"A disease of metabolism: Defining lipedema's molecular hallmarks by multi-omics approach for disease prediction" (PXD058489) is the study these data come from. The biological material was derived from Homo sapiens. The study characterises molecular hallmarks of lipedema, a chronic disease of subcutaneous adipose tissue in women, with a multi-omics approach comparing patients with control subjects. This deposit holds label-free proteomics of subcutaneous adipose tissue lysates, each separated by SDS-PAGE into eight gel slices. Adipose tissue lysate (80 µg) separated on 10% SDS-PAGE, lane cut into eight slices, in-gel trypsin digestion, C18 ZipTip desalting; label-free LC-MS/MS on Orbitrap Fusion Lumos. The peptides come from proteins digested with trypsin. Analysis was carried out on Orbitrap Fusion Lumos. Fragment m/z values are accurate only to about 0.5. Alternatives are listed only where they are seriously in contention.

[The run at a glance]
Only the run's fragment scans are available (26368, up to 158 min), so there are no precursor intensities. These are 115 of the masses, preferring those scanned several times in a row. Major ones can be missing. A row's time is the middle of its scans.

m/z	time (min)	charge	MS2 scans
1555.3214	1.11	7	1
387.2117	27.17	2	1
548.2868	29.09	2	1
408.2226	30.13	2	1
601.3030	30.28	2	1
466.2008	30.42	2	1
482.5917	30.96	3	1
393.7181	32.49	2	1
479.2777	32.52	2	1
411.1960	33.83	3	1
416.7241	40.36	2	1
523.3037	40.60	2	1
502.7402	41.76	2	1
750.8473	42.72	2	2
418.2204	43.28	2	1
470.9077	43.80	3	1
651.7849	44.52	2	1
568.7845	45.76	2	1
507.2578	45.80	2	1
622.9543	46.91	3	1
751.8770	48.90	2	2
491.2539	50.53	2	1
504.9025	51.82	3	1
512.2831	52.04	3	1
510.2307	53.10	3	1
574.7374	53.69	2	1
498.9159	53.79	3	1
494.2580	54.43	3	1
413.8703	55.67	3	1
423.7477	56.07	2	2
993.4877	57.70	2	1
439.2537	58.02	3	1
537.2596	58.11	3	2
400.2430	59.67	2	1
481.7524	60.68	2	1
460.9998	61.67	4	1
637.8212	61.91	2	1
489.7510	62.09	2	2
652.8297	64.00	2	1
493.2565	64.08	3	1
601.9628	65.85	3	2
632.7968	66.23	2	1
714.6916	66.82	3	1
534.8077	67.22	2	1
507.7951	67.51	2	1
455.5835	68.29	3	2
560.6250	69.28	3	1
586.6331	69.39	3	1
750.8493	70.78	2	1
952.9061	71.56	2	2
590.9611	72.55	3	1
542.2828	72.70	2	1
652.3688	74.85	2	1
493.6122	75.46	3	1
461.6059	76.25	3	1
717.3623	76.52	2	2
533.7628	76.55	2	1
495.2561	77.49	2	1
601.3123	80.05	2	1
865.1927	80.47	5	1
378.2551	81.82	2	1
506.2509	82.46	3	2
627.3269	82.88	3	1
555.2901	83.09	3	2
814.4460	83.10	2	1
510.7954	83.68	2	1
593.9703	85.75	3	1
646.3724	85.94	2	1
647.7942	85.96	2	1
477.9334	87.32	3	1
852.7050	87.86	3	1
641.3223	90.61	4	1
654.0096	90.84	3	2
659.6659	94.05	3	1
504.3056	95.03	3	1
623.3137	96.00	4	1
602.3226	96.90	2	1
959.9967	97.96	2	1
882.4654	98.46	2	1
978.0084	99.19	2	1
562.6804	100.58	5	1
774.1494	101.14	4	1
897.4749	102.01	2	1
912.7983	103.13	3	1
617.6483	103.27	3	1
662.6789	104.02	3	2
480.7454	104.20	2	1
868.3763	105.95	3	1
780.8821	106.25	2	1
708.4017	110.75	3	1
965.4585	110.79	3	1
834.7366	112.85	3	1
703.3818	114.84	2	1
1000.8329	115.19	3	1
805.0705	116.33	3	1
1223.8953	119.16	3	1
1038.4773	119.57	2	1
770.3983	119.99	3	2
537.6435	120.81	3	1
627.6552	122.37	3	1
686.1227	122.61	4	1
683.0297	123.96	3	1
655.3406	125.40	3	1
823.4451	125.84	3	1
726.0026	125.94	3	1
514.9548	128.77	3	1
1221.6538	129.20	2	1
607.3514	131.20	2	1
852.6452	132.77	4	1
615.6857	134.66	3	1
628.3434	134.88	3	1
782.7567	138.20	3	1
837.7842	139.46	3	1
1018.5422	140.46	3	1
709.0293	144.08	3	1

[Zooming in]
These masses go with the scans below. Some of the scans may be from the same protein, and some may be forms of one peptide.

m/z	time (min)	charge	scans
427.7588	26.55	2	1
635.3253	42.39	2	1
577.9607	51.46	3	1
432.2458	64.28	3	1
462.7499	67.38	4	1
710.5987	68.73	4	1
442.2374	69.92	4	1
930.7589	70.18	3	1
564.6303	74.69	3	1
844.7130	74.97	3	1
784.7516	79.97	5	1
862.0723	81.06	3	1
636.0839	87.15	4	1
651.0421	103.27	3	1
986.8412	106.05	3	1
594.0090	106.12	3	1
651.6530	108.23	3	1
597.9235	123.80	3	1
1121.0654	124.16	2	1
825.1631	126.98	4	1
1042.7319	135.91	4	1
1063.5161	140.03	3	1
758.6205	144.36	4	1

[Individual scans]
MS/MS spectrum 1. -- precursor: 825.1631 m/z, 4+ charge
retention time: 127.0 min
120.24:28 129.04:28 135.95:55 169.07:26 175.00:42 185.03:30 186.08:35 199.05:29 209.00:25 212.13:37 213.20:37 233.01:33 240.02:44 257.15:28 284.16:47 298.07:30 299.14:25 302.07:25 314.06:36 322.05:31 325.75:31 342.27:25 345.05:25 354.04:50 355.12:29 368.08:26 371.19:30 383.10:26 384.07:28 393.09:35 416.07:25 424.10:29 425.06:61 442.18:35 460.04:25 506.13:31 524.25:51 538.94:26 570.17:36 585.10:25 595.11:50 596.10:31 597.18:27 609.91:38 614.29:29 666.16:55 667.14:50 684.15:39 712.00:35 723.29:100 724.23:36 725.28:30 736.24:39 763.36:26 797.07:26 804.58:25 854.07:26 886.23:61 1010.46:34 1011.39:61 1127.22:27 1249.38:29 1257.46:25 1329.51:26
Fragment annotation: no ion series assigned
What it could be: no confident match

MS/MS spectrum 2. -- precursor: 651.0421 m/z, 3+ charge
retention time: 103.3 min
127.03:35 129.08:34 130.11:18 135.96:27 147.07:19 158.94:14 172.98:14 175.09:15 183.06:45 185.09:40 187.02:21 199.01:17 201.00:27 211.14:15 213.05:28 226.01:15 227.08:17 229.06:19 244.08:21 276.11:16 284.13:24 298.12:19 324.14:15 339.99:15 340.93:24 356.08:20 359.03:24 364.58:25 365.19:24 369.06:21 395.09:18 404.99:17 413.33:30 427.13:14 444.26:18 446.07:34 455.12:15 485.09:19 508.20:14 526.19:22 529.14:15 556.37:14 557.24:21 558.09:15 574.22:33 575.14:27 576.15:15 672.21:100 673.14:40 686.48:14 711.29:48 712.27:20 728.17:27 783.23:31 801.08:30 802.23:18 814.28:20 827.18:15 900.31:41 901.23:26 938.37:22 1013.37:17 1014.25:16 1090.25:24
Fragment annotation:
147.07 → y1
172.98 → b3^2+
226.01 → b2-18
244.08 → b2
276.11 → y2
364.58 → b6^2+
413.33 → b7^2+
427.13 → b4-17 or b11^3+
446.07 → y4
526.19 → b9^2+
529.14 → a5
557.24 → b5 or y5-18
575.14 → y5
672.21 → y6
673.14 → y6 iso1
711.29 → b6-17
712.27 → b6-17 iso1
783.23 → y7-18
801.08 → y7
802.23 → y7 iso1
900.31 → y8
901.23 → y8 iso1
938.37 → b8
1013.37 → y9
What it could be: {"KDTVIK[Carbamyl]PLLVEPEGLEK": "highly likely"}
From: Alpha-2-macroglobulin (A2M, P01023)

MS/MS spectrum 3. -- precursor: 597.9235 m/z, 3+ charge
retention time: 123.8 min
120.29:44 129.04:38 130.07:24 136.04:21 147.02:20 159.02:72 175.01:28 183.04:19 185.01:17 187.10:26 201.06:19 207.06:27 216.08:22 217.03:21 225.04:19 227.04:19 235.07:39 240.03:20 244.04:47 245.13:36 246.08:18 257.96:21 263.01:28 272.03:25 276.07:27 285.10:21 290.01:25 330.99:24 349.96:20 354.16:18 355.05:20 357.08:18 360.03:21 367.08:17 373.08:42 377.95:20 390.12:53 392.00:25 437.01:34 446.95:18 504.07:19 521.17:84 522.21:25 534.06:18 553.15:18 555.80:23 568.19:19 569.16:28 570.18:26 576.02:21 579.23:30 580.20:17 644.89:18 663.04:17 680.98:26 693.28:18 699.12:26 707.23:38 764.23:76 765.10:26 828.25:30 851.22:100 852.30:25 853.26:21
Fragment annotation:
129.04 → y1-18
147.02 → y1
159.02 → immonium W
207.06 → a2
235.07 → b2
276.07 → y2
354.16 → y5^2+
373.08 → y3-17
390.12 → y3
437.01 → b4
521.17 → y4
522.21 → y4 iso1
699.12 → b6
707.23 → y5
764.23 → y6
765.10 → y6 iso1
828.25 → b7
851.22 → y7
852.30 → y7 iso1
What it could be: {"FSSDFDELSGWMNEK": "almost certain"}
From: Spectrin alpha chain, erythrocytic 1 (SPTA1, P02549)

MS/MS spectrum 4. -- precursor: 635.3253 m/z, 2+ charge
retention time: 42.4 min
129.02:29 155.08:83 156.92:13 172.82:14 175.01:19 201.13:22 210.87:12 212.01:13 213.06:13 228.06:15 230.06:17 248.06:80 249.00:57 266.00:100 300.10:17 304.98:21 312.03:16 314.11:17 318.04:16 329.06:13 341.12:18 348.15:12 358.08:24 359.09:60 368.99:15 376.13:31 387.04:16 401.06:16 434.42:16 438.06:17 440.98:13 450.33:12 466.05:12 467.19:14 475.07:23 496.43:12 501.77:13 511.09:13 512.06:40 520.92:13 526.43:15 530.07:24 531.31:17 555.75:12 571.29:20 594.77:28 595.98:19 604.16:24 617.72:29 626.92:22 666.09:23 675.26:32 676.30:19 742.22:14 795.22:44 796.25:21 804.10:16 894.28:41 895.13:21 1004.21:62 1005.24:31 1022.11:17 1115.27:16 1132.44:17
Fragment annotation:
129.02 → y1-18
230.06 → y2-18
248.06 → y2
266.00 → b2
358.08 → y3-18
359.09 → y3-17
376.13 → y3
438.06 → a4
466.05 → b4
475.07 → y4
604.16 → y5
666.09 → b6
675.26 → y6
795.22 → b7
796.25 → b7 iso1
894.28 → b8
895.13 → b8 iso1
1004.21 → y9
1005.24 → y9 iso1
1132.44 → y10
What it could be: {"HQSLEAEVQTK": "almost certain"}
From: Spectrin alpha chain, erythrocytic 1 (SPTA1, P02549)

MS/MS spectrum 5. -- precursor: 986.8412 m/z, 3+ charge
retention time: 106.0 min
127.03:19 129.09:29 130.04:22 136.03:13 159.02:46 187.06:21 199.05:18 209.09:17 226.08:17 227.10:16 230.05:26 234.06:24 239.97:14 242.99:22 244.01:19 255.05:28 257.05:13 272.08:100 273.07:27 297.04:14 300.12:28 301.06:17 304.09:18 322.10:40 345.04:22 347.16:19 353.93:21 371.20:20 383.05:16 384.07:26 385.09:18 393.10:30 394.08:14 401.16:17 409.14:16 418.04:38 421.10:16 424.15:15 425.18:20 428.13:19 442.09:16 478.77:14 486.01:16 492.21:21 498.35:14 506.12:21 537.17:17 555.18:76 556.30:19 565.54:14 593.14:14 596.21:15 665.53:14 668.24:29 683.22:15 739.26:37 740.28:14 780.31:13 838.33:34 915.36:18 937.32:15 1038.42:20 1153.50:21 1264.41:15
Fragment annotation: no ion series assigned
What it could be: no reliable match

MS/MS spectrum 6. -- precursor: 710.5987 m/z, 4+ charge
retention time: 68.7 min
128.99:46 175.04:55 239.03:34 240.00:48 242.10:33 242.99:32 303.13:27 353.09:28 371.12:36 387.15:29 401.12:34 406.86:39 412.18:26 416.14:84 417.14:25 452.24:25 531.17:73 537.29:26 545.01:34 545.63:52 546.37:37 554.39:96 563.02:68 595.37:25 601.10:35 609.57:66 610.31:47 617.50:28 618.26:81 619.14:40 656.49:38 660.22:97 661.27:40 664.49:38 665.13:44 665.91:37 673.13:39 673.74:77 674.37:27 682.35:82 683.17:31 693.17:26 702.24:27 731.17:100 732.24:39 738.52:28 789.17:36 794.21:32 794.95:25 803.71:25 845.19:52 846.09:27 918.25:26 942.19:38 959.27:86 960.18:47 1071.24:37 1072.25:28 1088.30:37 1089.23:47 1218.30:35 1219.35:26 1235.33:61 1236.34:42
Fragment annotation:
128.99 → b2^2+
175.04 → y1
239.03 → b2-18
303.13 → y2
387.15 → a4
416.14 → y3
417.14 → y3 iso1
531.17 → y4
554.39 → b10^2+
618.26 → b11^2+ or y10^2+
660.22 → y5
661.27 → y5 iso1
682.35 → b12^2+
731.17 → y6
732.24 → y6 iso1
738.52 → y12^2+ or b13^2+
845.19 → y7
846.09 → y7 iso1
959.27 → y8
960.18 → y8 iso1
1088.30 → y9
1235.33 → y10
1236.34 → y10 iso1
What it could be: {"QKGTQLHEANQQLQFENNAEDLQR": "almost certain"}
From: Spectrin alpha chain, erythrocytic 1 (SPTA1, P02549)

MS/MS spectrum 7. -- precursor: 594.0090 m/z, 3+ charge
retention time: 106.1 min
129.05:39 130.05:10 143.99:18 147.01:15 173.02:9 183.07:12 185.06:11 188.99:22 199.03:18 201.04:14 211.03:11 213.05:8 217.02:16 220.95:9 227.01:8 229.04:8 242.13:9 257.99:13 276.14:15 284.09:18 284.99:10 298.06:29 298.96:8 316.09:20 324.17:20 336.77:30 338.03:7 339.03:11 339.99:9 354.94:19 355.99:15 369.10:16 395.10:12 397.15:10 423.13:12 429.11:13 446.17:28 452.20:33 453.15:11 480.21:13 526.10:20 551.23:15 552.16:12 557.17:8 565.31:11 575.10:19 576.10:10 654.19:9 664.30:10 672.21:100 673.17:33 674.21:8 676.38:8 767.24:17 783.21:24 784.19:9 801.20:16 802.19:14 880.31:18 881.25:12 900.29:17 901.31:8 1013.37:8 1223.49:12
Relative to scan 2, this peptide measures about 171.10 Da lighter. The peaks in common include scan 2's y1, y2, y4, y5, y6, y7, y8 and y9. Shifted by that mass: scan 2's b8 to 767.24 (b7 here).
Fragment annotation:
129.05 → y1-18
147.01 → y1
188.99 → a2
217.02 → b2
257.99 → y2-18
276.14 → y2
298.06 → b3-18
316.09 → b3
336.77 → y6^2+
429.11 → b4
446.17 → y4
557.17 → b5
575.10 → y5
654.19 → b6
672.21 → y6
673.17 → y6 iso1
676.38 → y12^2+
767.24 → b7
783.21 → y7-18
784.19 → y7-18 iso1
801.20 → y7
880.31 → b8
881.25 → b8 iso1
900.29 → y8
901.31 → y8 iso1
1013.37 → y9
1223.49 → y11
What it could be: {"DTVIKPLLVEPEGLEK": "almost certain"}
From: Alpha-2-macroglobulin (A2M, P01023)

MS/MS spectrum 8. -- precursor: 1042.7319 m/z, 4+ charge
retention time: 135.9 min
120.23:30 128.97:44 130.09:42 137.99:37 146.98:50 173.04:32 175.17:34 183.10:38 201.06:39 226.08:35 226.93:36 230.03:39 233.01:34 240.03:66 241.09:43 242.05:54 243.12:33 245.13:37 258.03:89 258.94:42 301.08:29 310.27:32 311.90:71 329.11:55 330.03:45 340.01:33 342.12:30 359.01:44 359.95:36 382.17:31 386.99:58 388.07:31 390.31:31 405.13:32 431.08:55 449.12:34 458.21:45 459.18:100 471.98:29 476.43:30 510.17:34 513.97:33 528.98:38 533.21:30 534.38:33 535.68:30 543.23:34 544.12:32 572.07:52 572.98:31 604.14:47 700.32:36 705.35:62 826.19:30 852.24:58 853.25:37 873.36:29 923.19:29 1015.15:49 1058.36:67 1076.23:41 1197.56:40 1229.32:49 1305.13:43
Fragment annotation:
120.23 → immonium F
128.97 → y1-18
146.98 → y1
230.03 → a2
258.03 → b2
301.08 → a3
329.11 → b3
405.13 → y3
533.21 → y4
604.14 → y5
705.35 → y6
852.24 → y7
853.25 → y7 iso1
923.19 → y8
1076.23 → b9
What it could be: {"QEAFLENEDLGN[Deamidated]SLGSAEALLQKHEDFEEAFTAQEEK": "about even", "QEAFLENEDLGNSLGSAEALLQ[Deamidated]KHEDFEEAFTAQEEK": "less likely", "QEAFLEN[Deamidated]EDLGNSLGSAEALLQKHEDFEEAFTAQEEK": "less likely"}
The fragments leave the site open.
From: Spectrin alpha chain, erythrocytic 1 (SPTA1, P02549), if the peptide is right

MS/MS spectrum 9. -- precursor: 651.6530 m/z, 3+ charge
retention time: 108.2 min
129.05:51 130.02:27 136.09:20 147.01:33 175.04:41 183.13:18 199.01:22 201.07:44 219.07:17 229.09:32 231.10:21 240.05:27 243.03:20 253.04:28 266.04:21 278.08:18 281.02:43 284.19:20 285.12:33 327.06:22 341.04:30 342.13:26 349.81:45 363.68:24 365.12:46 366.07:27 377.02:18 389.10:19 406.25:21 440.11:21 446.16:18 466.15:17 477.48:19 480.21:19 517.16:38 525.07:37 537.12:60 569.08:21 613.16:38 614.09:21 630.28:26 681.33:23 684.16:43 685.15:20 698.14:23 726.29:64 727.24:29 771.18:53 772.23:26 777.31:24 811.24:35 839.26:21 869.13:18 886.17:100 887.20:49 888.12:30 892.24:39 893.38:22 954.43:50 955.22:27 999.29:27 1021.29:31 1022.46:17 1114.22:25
Fragment annotation:
129.05 → y1-18
147.01 → y1
183.13 → y3^2+
266.04 → b2
278.08 → y2
363.68 → b6^2+
365.12 → y3
466.15 → b4
480.21 → y4
537.12 → y5
613.16 → b5
684.16 → y6
685.15 → y6 iso1
726.29 → b6
727.24 → b6 iso1
771.18 → y7
772.23 → y7 iso1
839.26 → b7
886.17 → y8
887.20 → y8 iso1
954.43 → b8
999.29 → y9
1114.22 → y10
What it could be: {"KHEAFLLDLN[Deamidated]SFGDSMK": "highly likely"}
From: Spectrin alpha chain, erythrocytic 1 (SPTA1, P02549)

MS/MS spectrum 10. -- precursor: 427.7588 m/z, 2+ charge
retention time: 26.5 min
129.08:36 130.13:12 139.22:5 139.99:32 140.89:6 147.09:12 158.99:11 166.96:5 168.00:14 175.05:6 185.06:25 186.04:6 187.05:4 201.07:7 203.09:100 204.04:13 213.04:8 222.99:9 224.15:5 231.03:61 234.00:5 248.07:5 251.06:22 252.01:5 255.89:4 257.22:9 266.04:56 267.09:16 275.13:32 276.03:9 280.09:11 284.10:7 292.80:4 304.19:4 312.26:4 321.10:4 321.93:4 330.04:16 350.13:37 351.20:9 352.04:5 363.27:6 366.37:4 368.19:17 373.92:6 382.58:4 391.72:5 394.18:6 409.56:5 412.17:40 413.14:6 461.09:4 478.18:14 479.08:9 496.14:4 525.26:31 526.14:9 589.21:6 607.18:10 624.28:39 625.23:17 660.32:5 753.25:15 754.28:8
Fragment annotation:
129.08 → y1-18
147.09 → y1
203.09 → a2
213.04 → b2-18
231.03 → b2
275.13 → y2
330.04 → b3
394.18 → y3-18
412.17 → y3
413.14 → y3 iso1
525.26 → y4
526.14 → y4 iso1
624.28 → y5
625.23 → y5 iso1
753.25 → y6
754.28 → y6 iso1
What it could be: {"TEVLHKK": "almost certain"}
From: Spectrin alpha chain, erythrocytic 1 (SPTA1, P02549)

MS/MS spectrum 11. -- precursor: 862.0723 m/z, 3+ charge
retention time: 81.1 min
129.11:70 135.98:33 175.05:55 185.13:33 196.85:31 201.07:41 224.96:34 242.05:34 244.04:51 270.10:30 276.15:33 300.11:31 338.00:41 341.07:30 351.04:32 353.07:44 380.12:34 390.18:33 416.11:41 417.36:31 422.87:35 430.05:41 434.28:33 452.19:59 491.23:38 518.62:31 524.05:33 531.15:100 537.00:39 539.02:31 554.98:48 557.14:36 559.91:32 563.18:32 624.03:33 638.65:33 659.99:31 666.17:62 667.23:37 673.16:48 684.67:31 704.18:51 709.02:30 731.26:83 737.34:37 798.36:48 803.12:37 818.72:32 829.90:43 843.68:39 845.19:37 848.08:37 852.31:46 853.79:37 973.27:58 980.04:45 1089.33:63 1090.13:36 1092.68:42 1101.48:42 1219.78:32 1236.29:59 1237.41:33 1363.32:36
Fragment annotation:
175.05 → y1
416.11 → y3
531.15 → y4
666.17 → b6
731.26 → y6
845.19 → y7
852.31 → b8
What it could be: {"GTQLHEAN[Deamidated]QQLQFENNAEDLQR": "about even", "GTQLHEANQQLQFEN[Deamidated]NAEDLQR": "less likely", "GTQLHEANQQLQFENN[Deamidated]AEDLQR": "less likely"}
The fragments leave the site open.
From: Spectrin alpha chain, erythrocytic 1 (SPTA1, P02549)

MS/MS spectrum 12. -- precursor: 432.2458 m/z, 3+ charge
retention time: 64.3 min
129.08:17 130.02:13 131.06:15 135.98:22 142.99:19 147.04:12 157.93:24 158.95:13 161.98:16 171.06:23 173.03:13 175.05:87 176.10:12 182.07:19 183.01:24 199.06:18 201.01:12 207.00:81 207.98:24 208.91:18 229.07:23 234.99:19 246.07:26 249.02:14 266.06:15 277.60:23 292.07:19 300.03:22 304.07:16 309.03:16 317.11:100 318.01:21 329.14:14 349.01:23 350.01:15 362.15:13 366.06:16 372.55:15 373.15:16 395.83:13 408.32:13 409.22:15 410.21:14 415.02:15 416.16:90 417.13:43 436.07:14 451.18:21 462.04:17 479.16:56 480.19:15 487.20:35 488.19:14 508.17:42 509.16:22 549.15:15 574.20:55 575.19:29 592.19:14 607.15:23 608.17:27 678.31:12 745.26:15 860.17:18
Fragment annotation:
175.05 → y1
229.07 → y2-17
246.07 → y2
292.07 → b2-17
309.03 → b2
317.11 → y3
366.06 → b3
416.16 → y4
451.18 → a4
479.16 → b4
480.19 → b4 iso1
487.20 → y5
488.19 → y5 iso1
574.20 → y6
592.19 → b5
What it could be: {"K[Carbamyl]HGLLESAVAAR": "about even", "[Carbamyl]-KHGLLESAVAAR": "about even"}
The fragments leave the site open.
From: Spectrin alpha chain, erythrocytic 1 (SPTA1, P02549)

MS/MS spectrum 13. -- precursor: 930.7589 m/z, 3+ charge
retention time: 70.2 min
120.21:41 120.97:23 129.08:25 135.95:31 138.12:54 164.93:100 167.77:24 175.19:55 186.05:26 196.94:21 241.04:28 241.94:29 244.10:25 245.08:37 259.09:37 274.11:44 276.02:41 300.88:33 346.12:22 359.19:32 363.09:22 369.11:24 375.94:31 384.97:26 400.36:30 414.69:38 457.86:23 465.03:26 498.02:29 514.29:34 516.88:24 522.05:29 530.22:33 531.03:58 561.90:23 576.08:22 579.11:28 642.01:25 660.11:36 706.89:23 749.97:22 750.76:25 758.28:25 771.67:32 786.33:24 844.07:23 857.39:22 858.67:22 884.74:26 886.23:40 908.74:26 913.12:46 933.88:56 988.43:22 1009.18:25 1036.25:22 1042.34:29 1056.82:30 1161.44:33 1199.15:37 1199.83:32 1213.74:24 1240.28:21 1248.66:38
Fragment annotation:
120.21 → immonium F
129.08 → y1-18
276.02 → y2 or b2
363.09 → b3
531.03 → y4
660.11 → y5
749.97 → y13^2+
758.28 → y6-17
913.12 → y16^2+
1199.15 → y10
1213.74 → y22^2+
1248.66 → b23-18^2+ or y23-18^2+
What it could be: {"FQSADETGQDLVNANHEASDEVREK via the M+1 peak": "more likely than not"}
From: Spectrin alpha chain, erythrocytic 1 (SPTA1, P02549), if the peptide is right

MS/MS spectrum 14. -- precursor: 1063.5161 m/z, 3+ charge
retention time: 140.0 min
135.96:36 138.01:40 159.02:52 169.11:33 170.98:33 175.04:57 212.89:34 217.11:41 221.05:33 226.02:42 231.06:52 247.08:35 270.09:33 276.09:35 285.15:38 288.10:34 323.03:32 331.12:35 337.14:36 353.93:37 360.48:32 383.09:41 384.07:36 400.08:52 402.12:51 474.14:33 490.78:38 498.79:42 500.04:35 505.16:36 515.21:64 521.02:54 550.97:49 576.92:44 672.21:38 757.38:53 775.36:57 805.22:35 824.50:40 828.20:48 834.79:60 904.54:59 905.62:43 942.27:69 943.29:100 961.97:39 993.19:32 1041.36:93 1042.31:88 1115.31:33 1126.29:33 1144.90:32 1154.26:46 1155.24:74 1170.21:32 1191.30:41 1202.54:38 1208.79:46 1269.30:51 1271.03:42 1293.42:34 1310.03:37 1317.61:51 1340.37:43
Fragment annotation:
135.96 → immonium Y
159.02 → immonium W
175.04 → y1
270.09 → y2-18
285.15 → b2
288.10 → y2
400.08 → b3
474.14 → y3
515.21 → b4
775.36 → y6
828.20 → b7
904.54 → y7
905.62 → y7 iso1
942.27 → b8
1041.36 → y8 or b9
1154.26 → y9
1269.30 → y10
1340.37 → y11
What it could be: {"RQN[Deamidated]DLEANVQFQQYLADLHEAETWIR": "highly likely", "RQ[Deamidated]NDLEANVQFQQYLADLHEAETWIR": "less likely"}
The fragments leave the site open.
From: Spectrin alpha chain, erythrocytic 1 (SPTA1, P02549)

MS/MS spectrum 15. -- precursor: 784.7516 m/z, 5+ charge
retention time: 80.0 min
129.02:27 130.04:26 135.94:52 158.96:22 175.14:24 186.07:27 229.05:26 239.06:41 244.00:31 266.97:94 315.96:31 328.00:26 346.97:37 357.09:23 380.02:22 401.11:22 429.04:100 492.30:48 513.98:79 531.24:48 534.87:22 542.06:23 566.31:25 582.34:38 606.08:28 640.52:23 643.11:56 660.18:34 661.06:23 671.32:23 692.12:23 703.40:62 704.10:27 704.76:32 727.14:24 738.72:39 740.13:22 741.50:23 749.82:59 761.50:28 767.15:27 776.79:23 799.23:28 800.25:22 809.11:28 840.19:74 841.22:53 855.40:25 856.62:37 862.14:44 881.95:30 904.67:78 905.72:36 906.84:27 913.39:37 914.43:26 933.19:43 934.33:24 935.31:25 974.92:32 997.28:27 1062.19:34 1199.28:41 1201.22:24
Fragment annotation:
135.94 → immonium Y
266.97 → b2
380.02 → b3
531.24 → y4
566.31 → b9^2+
660.18 → y5
704.76 → y19^3+
727.14 → b6-18
749.82 → y13^2+
799.23 → y14^2+
840.19 → b14^2+
862.14 → y7
904.67 → b15^2+
913.39 → y16^2+
933.19 → y8
934.33 → y8 iso1
1062.19 → y9
1199.28 → y10
What it could be: {"HEIDSYDDRFQSADETGQDLVNANHEASDEVREK": "almost certain"}
From: Spectrin alpha chain, erythrocytic 1 (SPTA1, P02549)

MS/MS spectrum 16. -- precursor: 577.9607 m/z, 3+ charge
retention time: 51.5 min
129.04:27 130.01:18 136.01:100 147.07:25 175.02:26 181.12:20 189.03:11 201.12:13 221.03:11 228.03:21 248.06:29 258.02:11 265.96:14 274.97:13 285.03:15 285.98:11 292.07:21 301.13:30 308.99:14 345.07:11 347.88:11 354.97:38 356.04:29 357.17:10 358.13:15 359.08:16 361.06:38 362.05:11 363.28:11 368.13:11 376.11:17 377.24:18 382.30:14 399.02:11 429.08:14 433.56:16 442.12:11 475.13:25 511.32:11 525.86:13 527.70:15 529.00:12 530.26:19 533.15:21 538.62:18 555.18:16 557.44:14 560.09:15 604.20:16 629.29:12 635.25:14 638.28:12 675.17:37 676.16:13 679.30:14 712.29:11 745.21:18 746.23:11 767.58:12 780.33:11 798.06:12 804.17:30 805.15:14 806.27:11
Relative to scan 4, the neutral mass is about 462.22 Da heavier. Recurring here: that scan's y2, y3, y4, y5 and y6.
Fragment annotation:
129.04 → y1-18
136.01 → immonium Y
147.07 → y1
248.06 → y2
292.07 → b2
358.13 → y3-18
376.11 → y3
475.13 → y4
604.20 → y5
629.29 → b10^2+
635.25 → y11^2+
675.17 → y6
676.16 → y6 iso1
804.17 → y7
805.15 → y7 iso1
What it could be: {"YQK[Carbamyl]HQSLEAEVQTK": "more likely than not", "[Carbamyl]-YQKHQSLEAEVQTK": "less likely"}
The fragments leave the site open.
From: Spectrin alpha chain, erythrocytic 1 (SPTA1, P02549)

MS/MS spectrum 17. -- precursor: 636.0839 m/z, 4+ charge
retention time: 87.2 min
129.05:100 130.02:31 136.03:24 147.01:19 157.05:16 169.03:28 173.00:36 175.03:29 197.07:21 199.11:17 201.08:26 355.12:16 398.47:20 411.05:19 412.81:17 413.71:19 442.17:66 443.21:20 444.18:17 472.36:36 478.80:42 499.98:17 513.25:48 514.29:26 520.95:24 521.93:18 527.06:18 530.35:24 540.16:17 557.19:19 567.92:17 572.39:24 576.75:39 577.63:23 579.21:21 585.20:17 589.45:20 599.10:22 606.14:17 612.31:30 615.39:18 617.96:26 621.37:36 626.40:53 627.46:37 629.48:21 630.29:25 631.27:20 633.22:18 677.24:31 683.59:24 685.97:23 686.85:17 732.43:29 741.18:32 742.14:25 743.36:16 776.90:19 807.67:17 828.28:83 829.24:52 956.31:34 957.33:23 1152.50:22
Fragment annotation:
157.05 → y1-18
173.00 → y3^2+
175.03 → y1
355.12 → b3-18
442.17 → y4
443.21 → y4 iso1
478.80 → y9^2+
513.25 → y5
576.75 → y11^2+
626.40 → y6
633.22 → y12^2+
677.24 → y13^2+ or b18^3+
741.18 → y7
776.90 → y15^2+
828.28 → y8
829.24 → y8 iso1
956.31 → y9
957.33 → y9 iso1
1152.50 → y11
What it could be: {"QEDM[Oxidation]KGHFSISIPVKSDIAPVAR": "almost certain"}
From: Alpha-2-macroglobulin (A2M, P01023)

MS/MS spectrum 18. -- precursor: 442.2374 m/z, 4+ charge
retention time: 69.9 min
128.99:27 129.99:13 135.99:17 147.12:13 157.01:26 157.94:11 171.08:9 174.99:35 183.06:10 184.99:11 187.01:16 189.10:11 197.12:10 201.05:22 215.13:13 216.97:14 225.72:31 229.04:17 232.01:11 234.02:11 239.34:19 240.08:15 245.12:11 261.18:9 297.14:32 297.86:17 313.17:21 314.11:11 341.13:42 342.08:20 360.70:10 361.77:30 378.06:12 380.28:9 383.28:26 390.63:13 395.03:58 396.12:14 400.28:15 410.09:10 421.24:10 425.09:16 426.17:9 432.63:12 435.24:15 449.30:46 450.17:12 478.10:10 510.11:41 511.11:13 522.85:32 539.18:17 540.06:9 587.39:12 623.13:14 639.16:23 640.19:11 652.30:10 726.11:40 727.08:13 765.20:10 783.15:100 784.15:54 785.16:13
Fragment annotation:
171.08 → b3^2+
174.99 → y1
297.14 → b5^2+
313.17 → a3 or y2-18
341.13 → b3
361.77 → b6^2+
435.24 → b7^2+
449.30 → y7^2+
522.85 → y8^2+
587.39 → y9^2+
What it could be: {"RLAHDEFPMLPQRR": "almost certain"}
From: Spectrin alpha chain, erythrocytic 1 (SPTA1, P02549)

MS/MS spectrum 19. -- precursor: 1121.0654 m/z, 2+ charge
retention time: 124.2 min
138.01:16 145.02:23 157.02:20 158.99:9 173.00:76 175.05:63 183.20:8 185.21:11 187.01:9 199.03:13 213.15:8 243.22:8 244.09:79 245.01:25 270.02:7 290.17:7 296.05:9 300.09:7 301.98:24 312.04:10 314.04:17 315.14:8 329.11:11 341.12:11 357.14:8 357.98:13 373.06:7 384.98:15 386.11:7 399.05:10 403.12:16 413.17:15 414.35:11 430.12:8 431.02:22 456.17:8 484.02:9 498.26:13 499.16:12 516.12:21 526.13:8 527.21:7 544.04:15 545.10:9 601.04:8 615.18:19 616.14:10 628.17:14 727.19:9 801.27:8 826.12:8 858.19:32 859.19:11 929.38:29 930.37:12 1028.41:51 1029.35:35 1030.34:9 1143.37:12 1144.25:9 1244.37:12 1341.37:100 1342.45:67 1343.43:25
Fragment annotation:
145.02 → a2
157.02 → y1-18
173.00 → b2
175.05 → y1
244.09 → b3
290.17 → y2
329.11 → a4
357.14 → b4
403.12 → y3
498.26 → y4-18
516.12 → y4
526.13 → b6-17
615.18 → y5
616.14 → y5 iso1
727.19 → y6-17
801.27 → y7
858.19 → y8
859.19 → y8 iso1
929.38 → y9
930.37 → y9 iso1
1028.41 → y10
1029.35 → y10 iso1
1143.37 → y11
1144.25 → y11 iso1
1244.37 → y12
1341.37 → y13
1342.45 → y13 iso1
What it could be: {"TAAIN[Deamidated]ADELPTDVAGGEVLLDR": "about even"}
From: Spectrin alpha chain, erythrocytic 1 (SPTA1, P02549), if the peptide is right

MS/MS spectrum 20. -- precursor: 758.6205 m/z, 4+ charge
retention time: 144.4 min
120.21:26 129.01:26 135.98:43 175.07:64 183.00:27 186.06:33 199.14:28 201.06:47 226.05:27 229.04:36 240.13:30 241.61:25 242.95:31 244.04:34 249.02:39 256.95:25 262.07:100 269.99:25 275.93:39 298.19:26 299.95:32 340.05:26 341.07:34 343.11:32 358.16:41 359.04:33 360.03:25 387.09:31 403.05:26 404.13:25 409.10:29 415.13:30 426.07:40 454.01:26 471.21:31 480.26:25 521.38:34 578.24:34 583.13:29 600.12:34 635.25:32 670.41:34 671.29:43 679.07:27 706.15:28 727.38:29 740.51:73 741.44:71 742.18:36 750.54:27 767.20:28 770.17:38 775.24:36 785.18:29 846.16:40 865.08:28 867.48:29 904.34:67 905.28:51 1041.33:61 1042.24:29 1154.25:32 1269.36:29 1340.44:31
Relative to scan 14, the neutral mass is about 157.07 Da lighter. Shared peaks include scan 14's y1, y6, y7, y9 and y11. Moved by the same mass: that scan's b3 to 242.95 (b2 here), b4 to 358.16 (b3 here), b7 to 671.29 (b6 here), b8 to 785.18 (b7 here).
Fragment annotation:
120.21 → immonium F
135.98 → immonium Y
175.07 → y1
226.05 → b2-17
242.95 → b2
269.99 → y2-18
340.05 → b3-18
358.16 → b3
454.01 → b4-17
471.21 → b4
521.38 → y8^2+
583.13 → b5-17
600.12 → b5
671.29 → b6
727.38 → y12^2+
767.20 → b7-18
775.24 → y6
785.18 → b7
846.16 → b14^2+
904.34 → y7
1041.33 → y8
1042.24 → y8 iso1
1154.25 → y9
1269.36 → y10 or b11-18
1340.44 → y11
What it could be: {"QNDLEANVQFQQYLADLHEAETWIR": "almost certain"}
From: Spectrin alpha chain, erythrocytic 1 (SPTA1, P02549)

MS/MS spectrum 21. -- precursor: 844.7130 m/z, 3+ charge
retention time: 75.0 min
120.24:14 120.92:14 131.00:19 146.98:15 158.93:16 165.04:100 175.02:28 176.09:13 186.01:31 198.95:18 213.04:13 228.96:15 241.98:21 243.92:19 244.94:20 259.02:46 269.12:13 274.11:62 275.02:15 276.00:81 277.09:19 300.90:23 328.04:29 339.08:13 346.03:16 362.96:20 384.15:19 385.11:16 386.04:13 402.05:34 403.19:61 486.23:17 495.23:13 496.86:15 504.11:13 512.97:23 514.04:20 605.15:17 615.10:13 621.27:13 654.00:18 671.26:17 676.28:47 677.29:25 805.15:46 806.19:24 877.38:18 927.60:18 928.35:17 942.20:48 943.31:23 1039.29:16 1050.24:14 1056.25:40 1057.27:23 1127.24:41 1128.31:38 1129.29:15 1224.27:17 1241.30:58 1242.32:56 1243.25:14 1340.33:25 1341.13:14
Fragment annotation:
175.02 → y1
274.11 → y2
276.00 → b2
346.03 → b3-17
362.96 → b3
403.19 → y3 or y7^2+
605.15 → y5
621.27 → y11^2+
671.26 → y12^2+
676.28 → y6
677.29 → y6 iso1
805.15 → y7
806.19 → y7 iso1
877.38 → y16^2+
927.60 → y17^2+
942.20 → y8
943.31 → y8 iso1
1039.29 → y9-17
1050.24 → y19^2+
1056.25 → y9
1057.27 → y9 iso1
1127.24 → y10
1241.30 → y11
1242.32 → y11 iso1
1340.33 → y12
1341.13 → y12 iso1
What it could be: {"FQSADETGQDLVNANHEASDEVR": "almost certain"}
From: Spectrin alpha chain, erythrocytic 1 (SPTA1, P02549)

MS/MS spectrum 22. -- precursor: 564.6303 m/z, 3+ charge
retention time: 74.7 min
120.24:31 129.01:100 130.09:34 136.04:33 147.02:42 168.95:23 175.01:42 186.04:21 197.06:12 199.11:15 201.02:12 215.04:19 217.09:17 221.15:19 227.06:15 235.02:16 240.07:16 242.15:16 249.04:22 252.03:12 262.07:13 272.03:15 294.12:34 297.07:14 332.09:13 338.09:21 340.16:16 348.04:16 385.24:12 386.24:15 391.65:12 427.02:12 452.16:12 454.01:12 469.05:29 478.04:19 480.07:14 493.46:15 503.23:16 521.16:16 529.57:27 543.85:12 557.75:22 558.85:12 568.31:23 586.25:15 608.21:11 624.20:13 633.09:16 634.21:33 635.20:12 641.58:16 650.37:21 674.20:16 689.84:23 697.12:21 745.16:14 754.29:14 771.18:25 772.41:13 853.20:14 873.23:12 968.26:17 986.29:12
Fragment annotation:
120.24 → immonium F
129.01 → y1-18
136.04 → immonium Y
147.02 → y1
168.95 → b2-17
186.04 → b2
197.06 → y3^2+
294.12 → y2
297.07 → b3-17
386.24 → y6^2+
452.16 → b8-18^2+
503.23 → y4-18 or y12^3+
521.16 → y4
529.57 → b9^2+
586.25 → b10^2+
634.21 → y5
635.20 → y5 iso1
650.37 → b11^2+
689.84 → y11^2+
754.29 → y12^2+ or y6-17
What it could be: {"GQKLEDSYHLQVFK": "almost certain"}
From: Spectrin alpha chain, erythrocytic 1 (SPTA1, P02549)

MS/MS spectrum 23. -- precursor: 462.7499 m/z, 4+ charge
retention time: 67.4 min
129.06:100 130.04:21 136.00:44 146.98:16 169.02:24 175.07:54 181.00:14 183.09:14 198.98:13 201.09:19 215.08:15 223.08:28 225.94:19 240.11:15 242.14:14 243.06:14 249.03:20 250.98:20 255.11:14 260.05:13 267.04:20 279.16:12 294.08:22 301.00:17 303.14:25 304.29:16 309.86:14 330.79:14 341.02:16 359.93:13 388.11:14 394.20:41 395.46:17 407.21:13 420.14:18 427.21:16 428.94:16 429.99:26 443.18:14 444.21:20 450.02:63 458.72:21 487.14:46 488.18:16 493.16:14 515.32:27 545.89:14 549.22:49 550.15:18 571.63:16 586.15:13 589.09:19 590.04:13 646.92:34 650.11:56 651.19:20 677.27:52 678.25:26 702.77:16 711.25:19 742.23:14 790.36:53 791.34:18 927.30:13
Against scan 22, the neutral mass is about 156.10 Da heavier. Recurring here: scan 22's b10^2+ and b11^2+. Shifted by that mass: scan 22's y1 to 303.14 (y2 here), y2 to 450.02 (y3 here), y4 to 677.27 (y5 here), y5 to 790.36 (y6 here).
Fragment annotation:
136.00 → immonium Y
175.07 → y1
303.14 → y2
427.21 → b4
450.02 → y3
545.89 → y8^2+
549.22 → y4
550.15 → y4 iso1
586.15 → b10^2+
646.92 → y10^2+
650.11 → b11^2+
677.27 → y5
678.25 → y5 iso1
711.25 → y11^2+
790.36 → y6
791.34 → y6 iso1
What it could be: {"GQKLEDSYHLQVFKR": "almost certain"}
From: Spectrin alpha chain, erythrocytic 1 (SPTA1, P02549)

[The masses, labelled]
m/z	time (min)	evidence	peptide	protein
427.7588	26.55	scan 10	TEVLHKK	SPTA1
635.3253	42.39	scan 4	HQSLEAEVQTK	SPTA1
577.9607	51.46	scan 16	YQK[Carbamyl]HQSLEAEVQTK (site uncertain)	SPTA1
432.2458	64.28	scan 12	K[Carbamyl]HGLLESAVAAR (site uncertain)	SPTA1
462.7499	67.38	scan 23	GQKLEDSYHLQVFKR	SPTA1
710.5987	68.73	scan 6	QKGTQLHEANQQLQFENNAEDLQR	SPTA1
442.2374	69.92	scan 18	RLAHDEFPMLPQRR	SPTA1
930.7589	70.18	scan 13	FQSADETGQDLVNANHEASDEVREK via the M+1 peak (uncertain)	SPTA1, if the peptide is right
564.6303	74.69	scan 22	GQKLEDSYHLQVFK	SPTA1
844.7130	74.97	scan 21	FQSADETGQDLVNANHEASDEVR	SPTA1
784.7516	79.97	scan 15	HEIDSYDDRFQSADETGQDLVNANHEASDEVREK	SPTA1
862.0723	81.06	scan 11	GTQLHEAN[Deamidated]QQLQFENNAEDLQR (site uncertain)	SPTA1
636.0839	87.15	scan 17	QEDM[Oxidation]KGHFSISIPVKSDIAPVAR	A2M
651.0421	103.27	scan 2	KDTVIK[Carbamyl]PLLVEPEGLEK	A2M
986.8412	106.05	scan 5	not assigned	-
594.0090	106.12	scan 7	DTVIKPLLVEPEGLEK	A2M
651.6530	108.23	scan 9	KHEAFLLDLN[Deamidated]SFGDSMK	SPTA1
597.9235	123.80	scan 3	FSSDFDELSGWMNEK	SPTA1
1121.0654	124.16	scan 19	TAAIN[Deamidated]ADELPTDVAGGEVLLDR (only a guess)	SPTA1, if the peptide is right
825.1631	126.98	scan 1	not assigned	-
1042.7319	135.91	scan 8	QEAFLENEDLGN[Deamidated]SLGSAEALLQKHEDFEEAFTAQEEK (uncertain)	SPTA1, if the peptide is right
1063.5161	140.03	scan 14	RQN[Deamidated]DLEANVQFQQYLADLHEAETWIR (site uncertain)	SPTA1
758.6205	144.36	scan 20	QNDLEANVQFQQYLADLHEAETWIR	SPTA1

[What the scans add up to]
- Scans 2, 7 and 17: 3 peptides of Alpha-2-macroglobulin (A2M, P01023). These scans cover residues 517-539 and 896-912 of its 1474 residues.
- Scans 3, 4, 6, 9, 10, 11, 12, 14, 15, 16, 18, 20, 21, 22 and 23: 15 peptides of Spectrin alpha chain, erythrocytic 1 (SPTA1, P02549). These scans cover residues 46-60, 91-104, 193-199, 375-389, 417-450, 678-701, 728-739, 891-916, 940-956 and 1033-1046 of its 2419 residues. Scans 8, 13 and 19 may belong here too.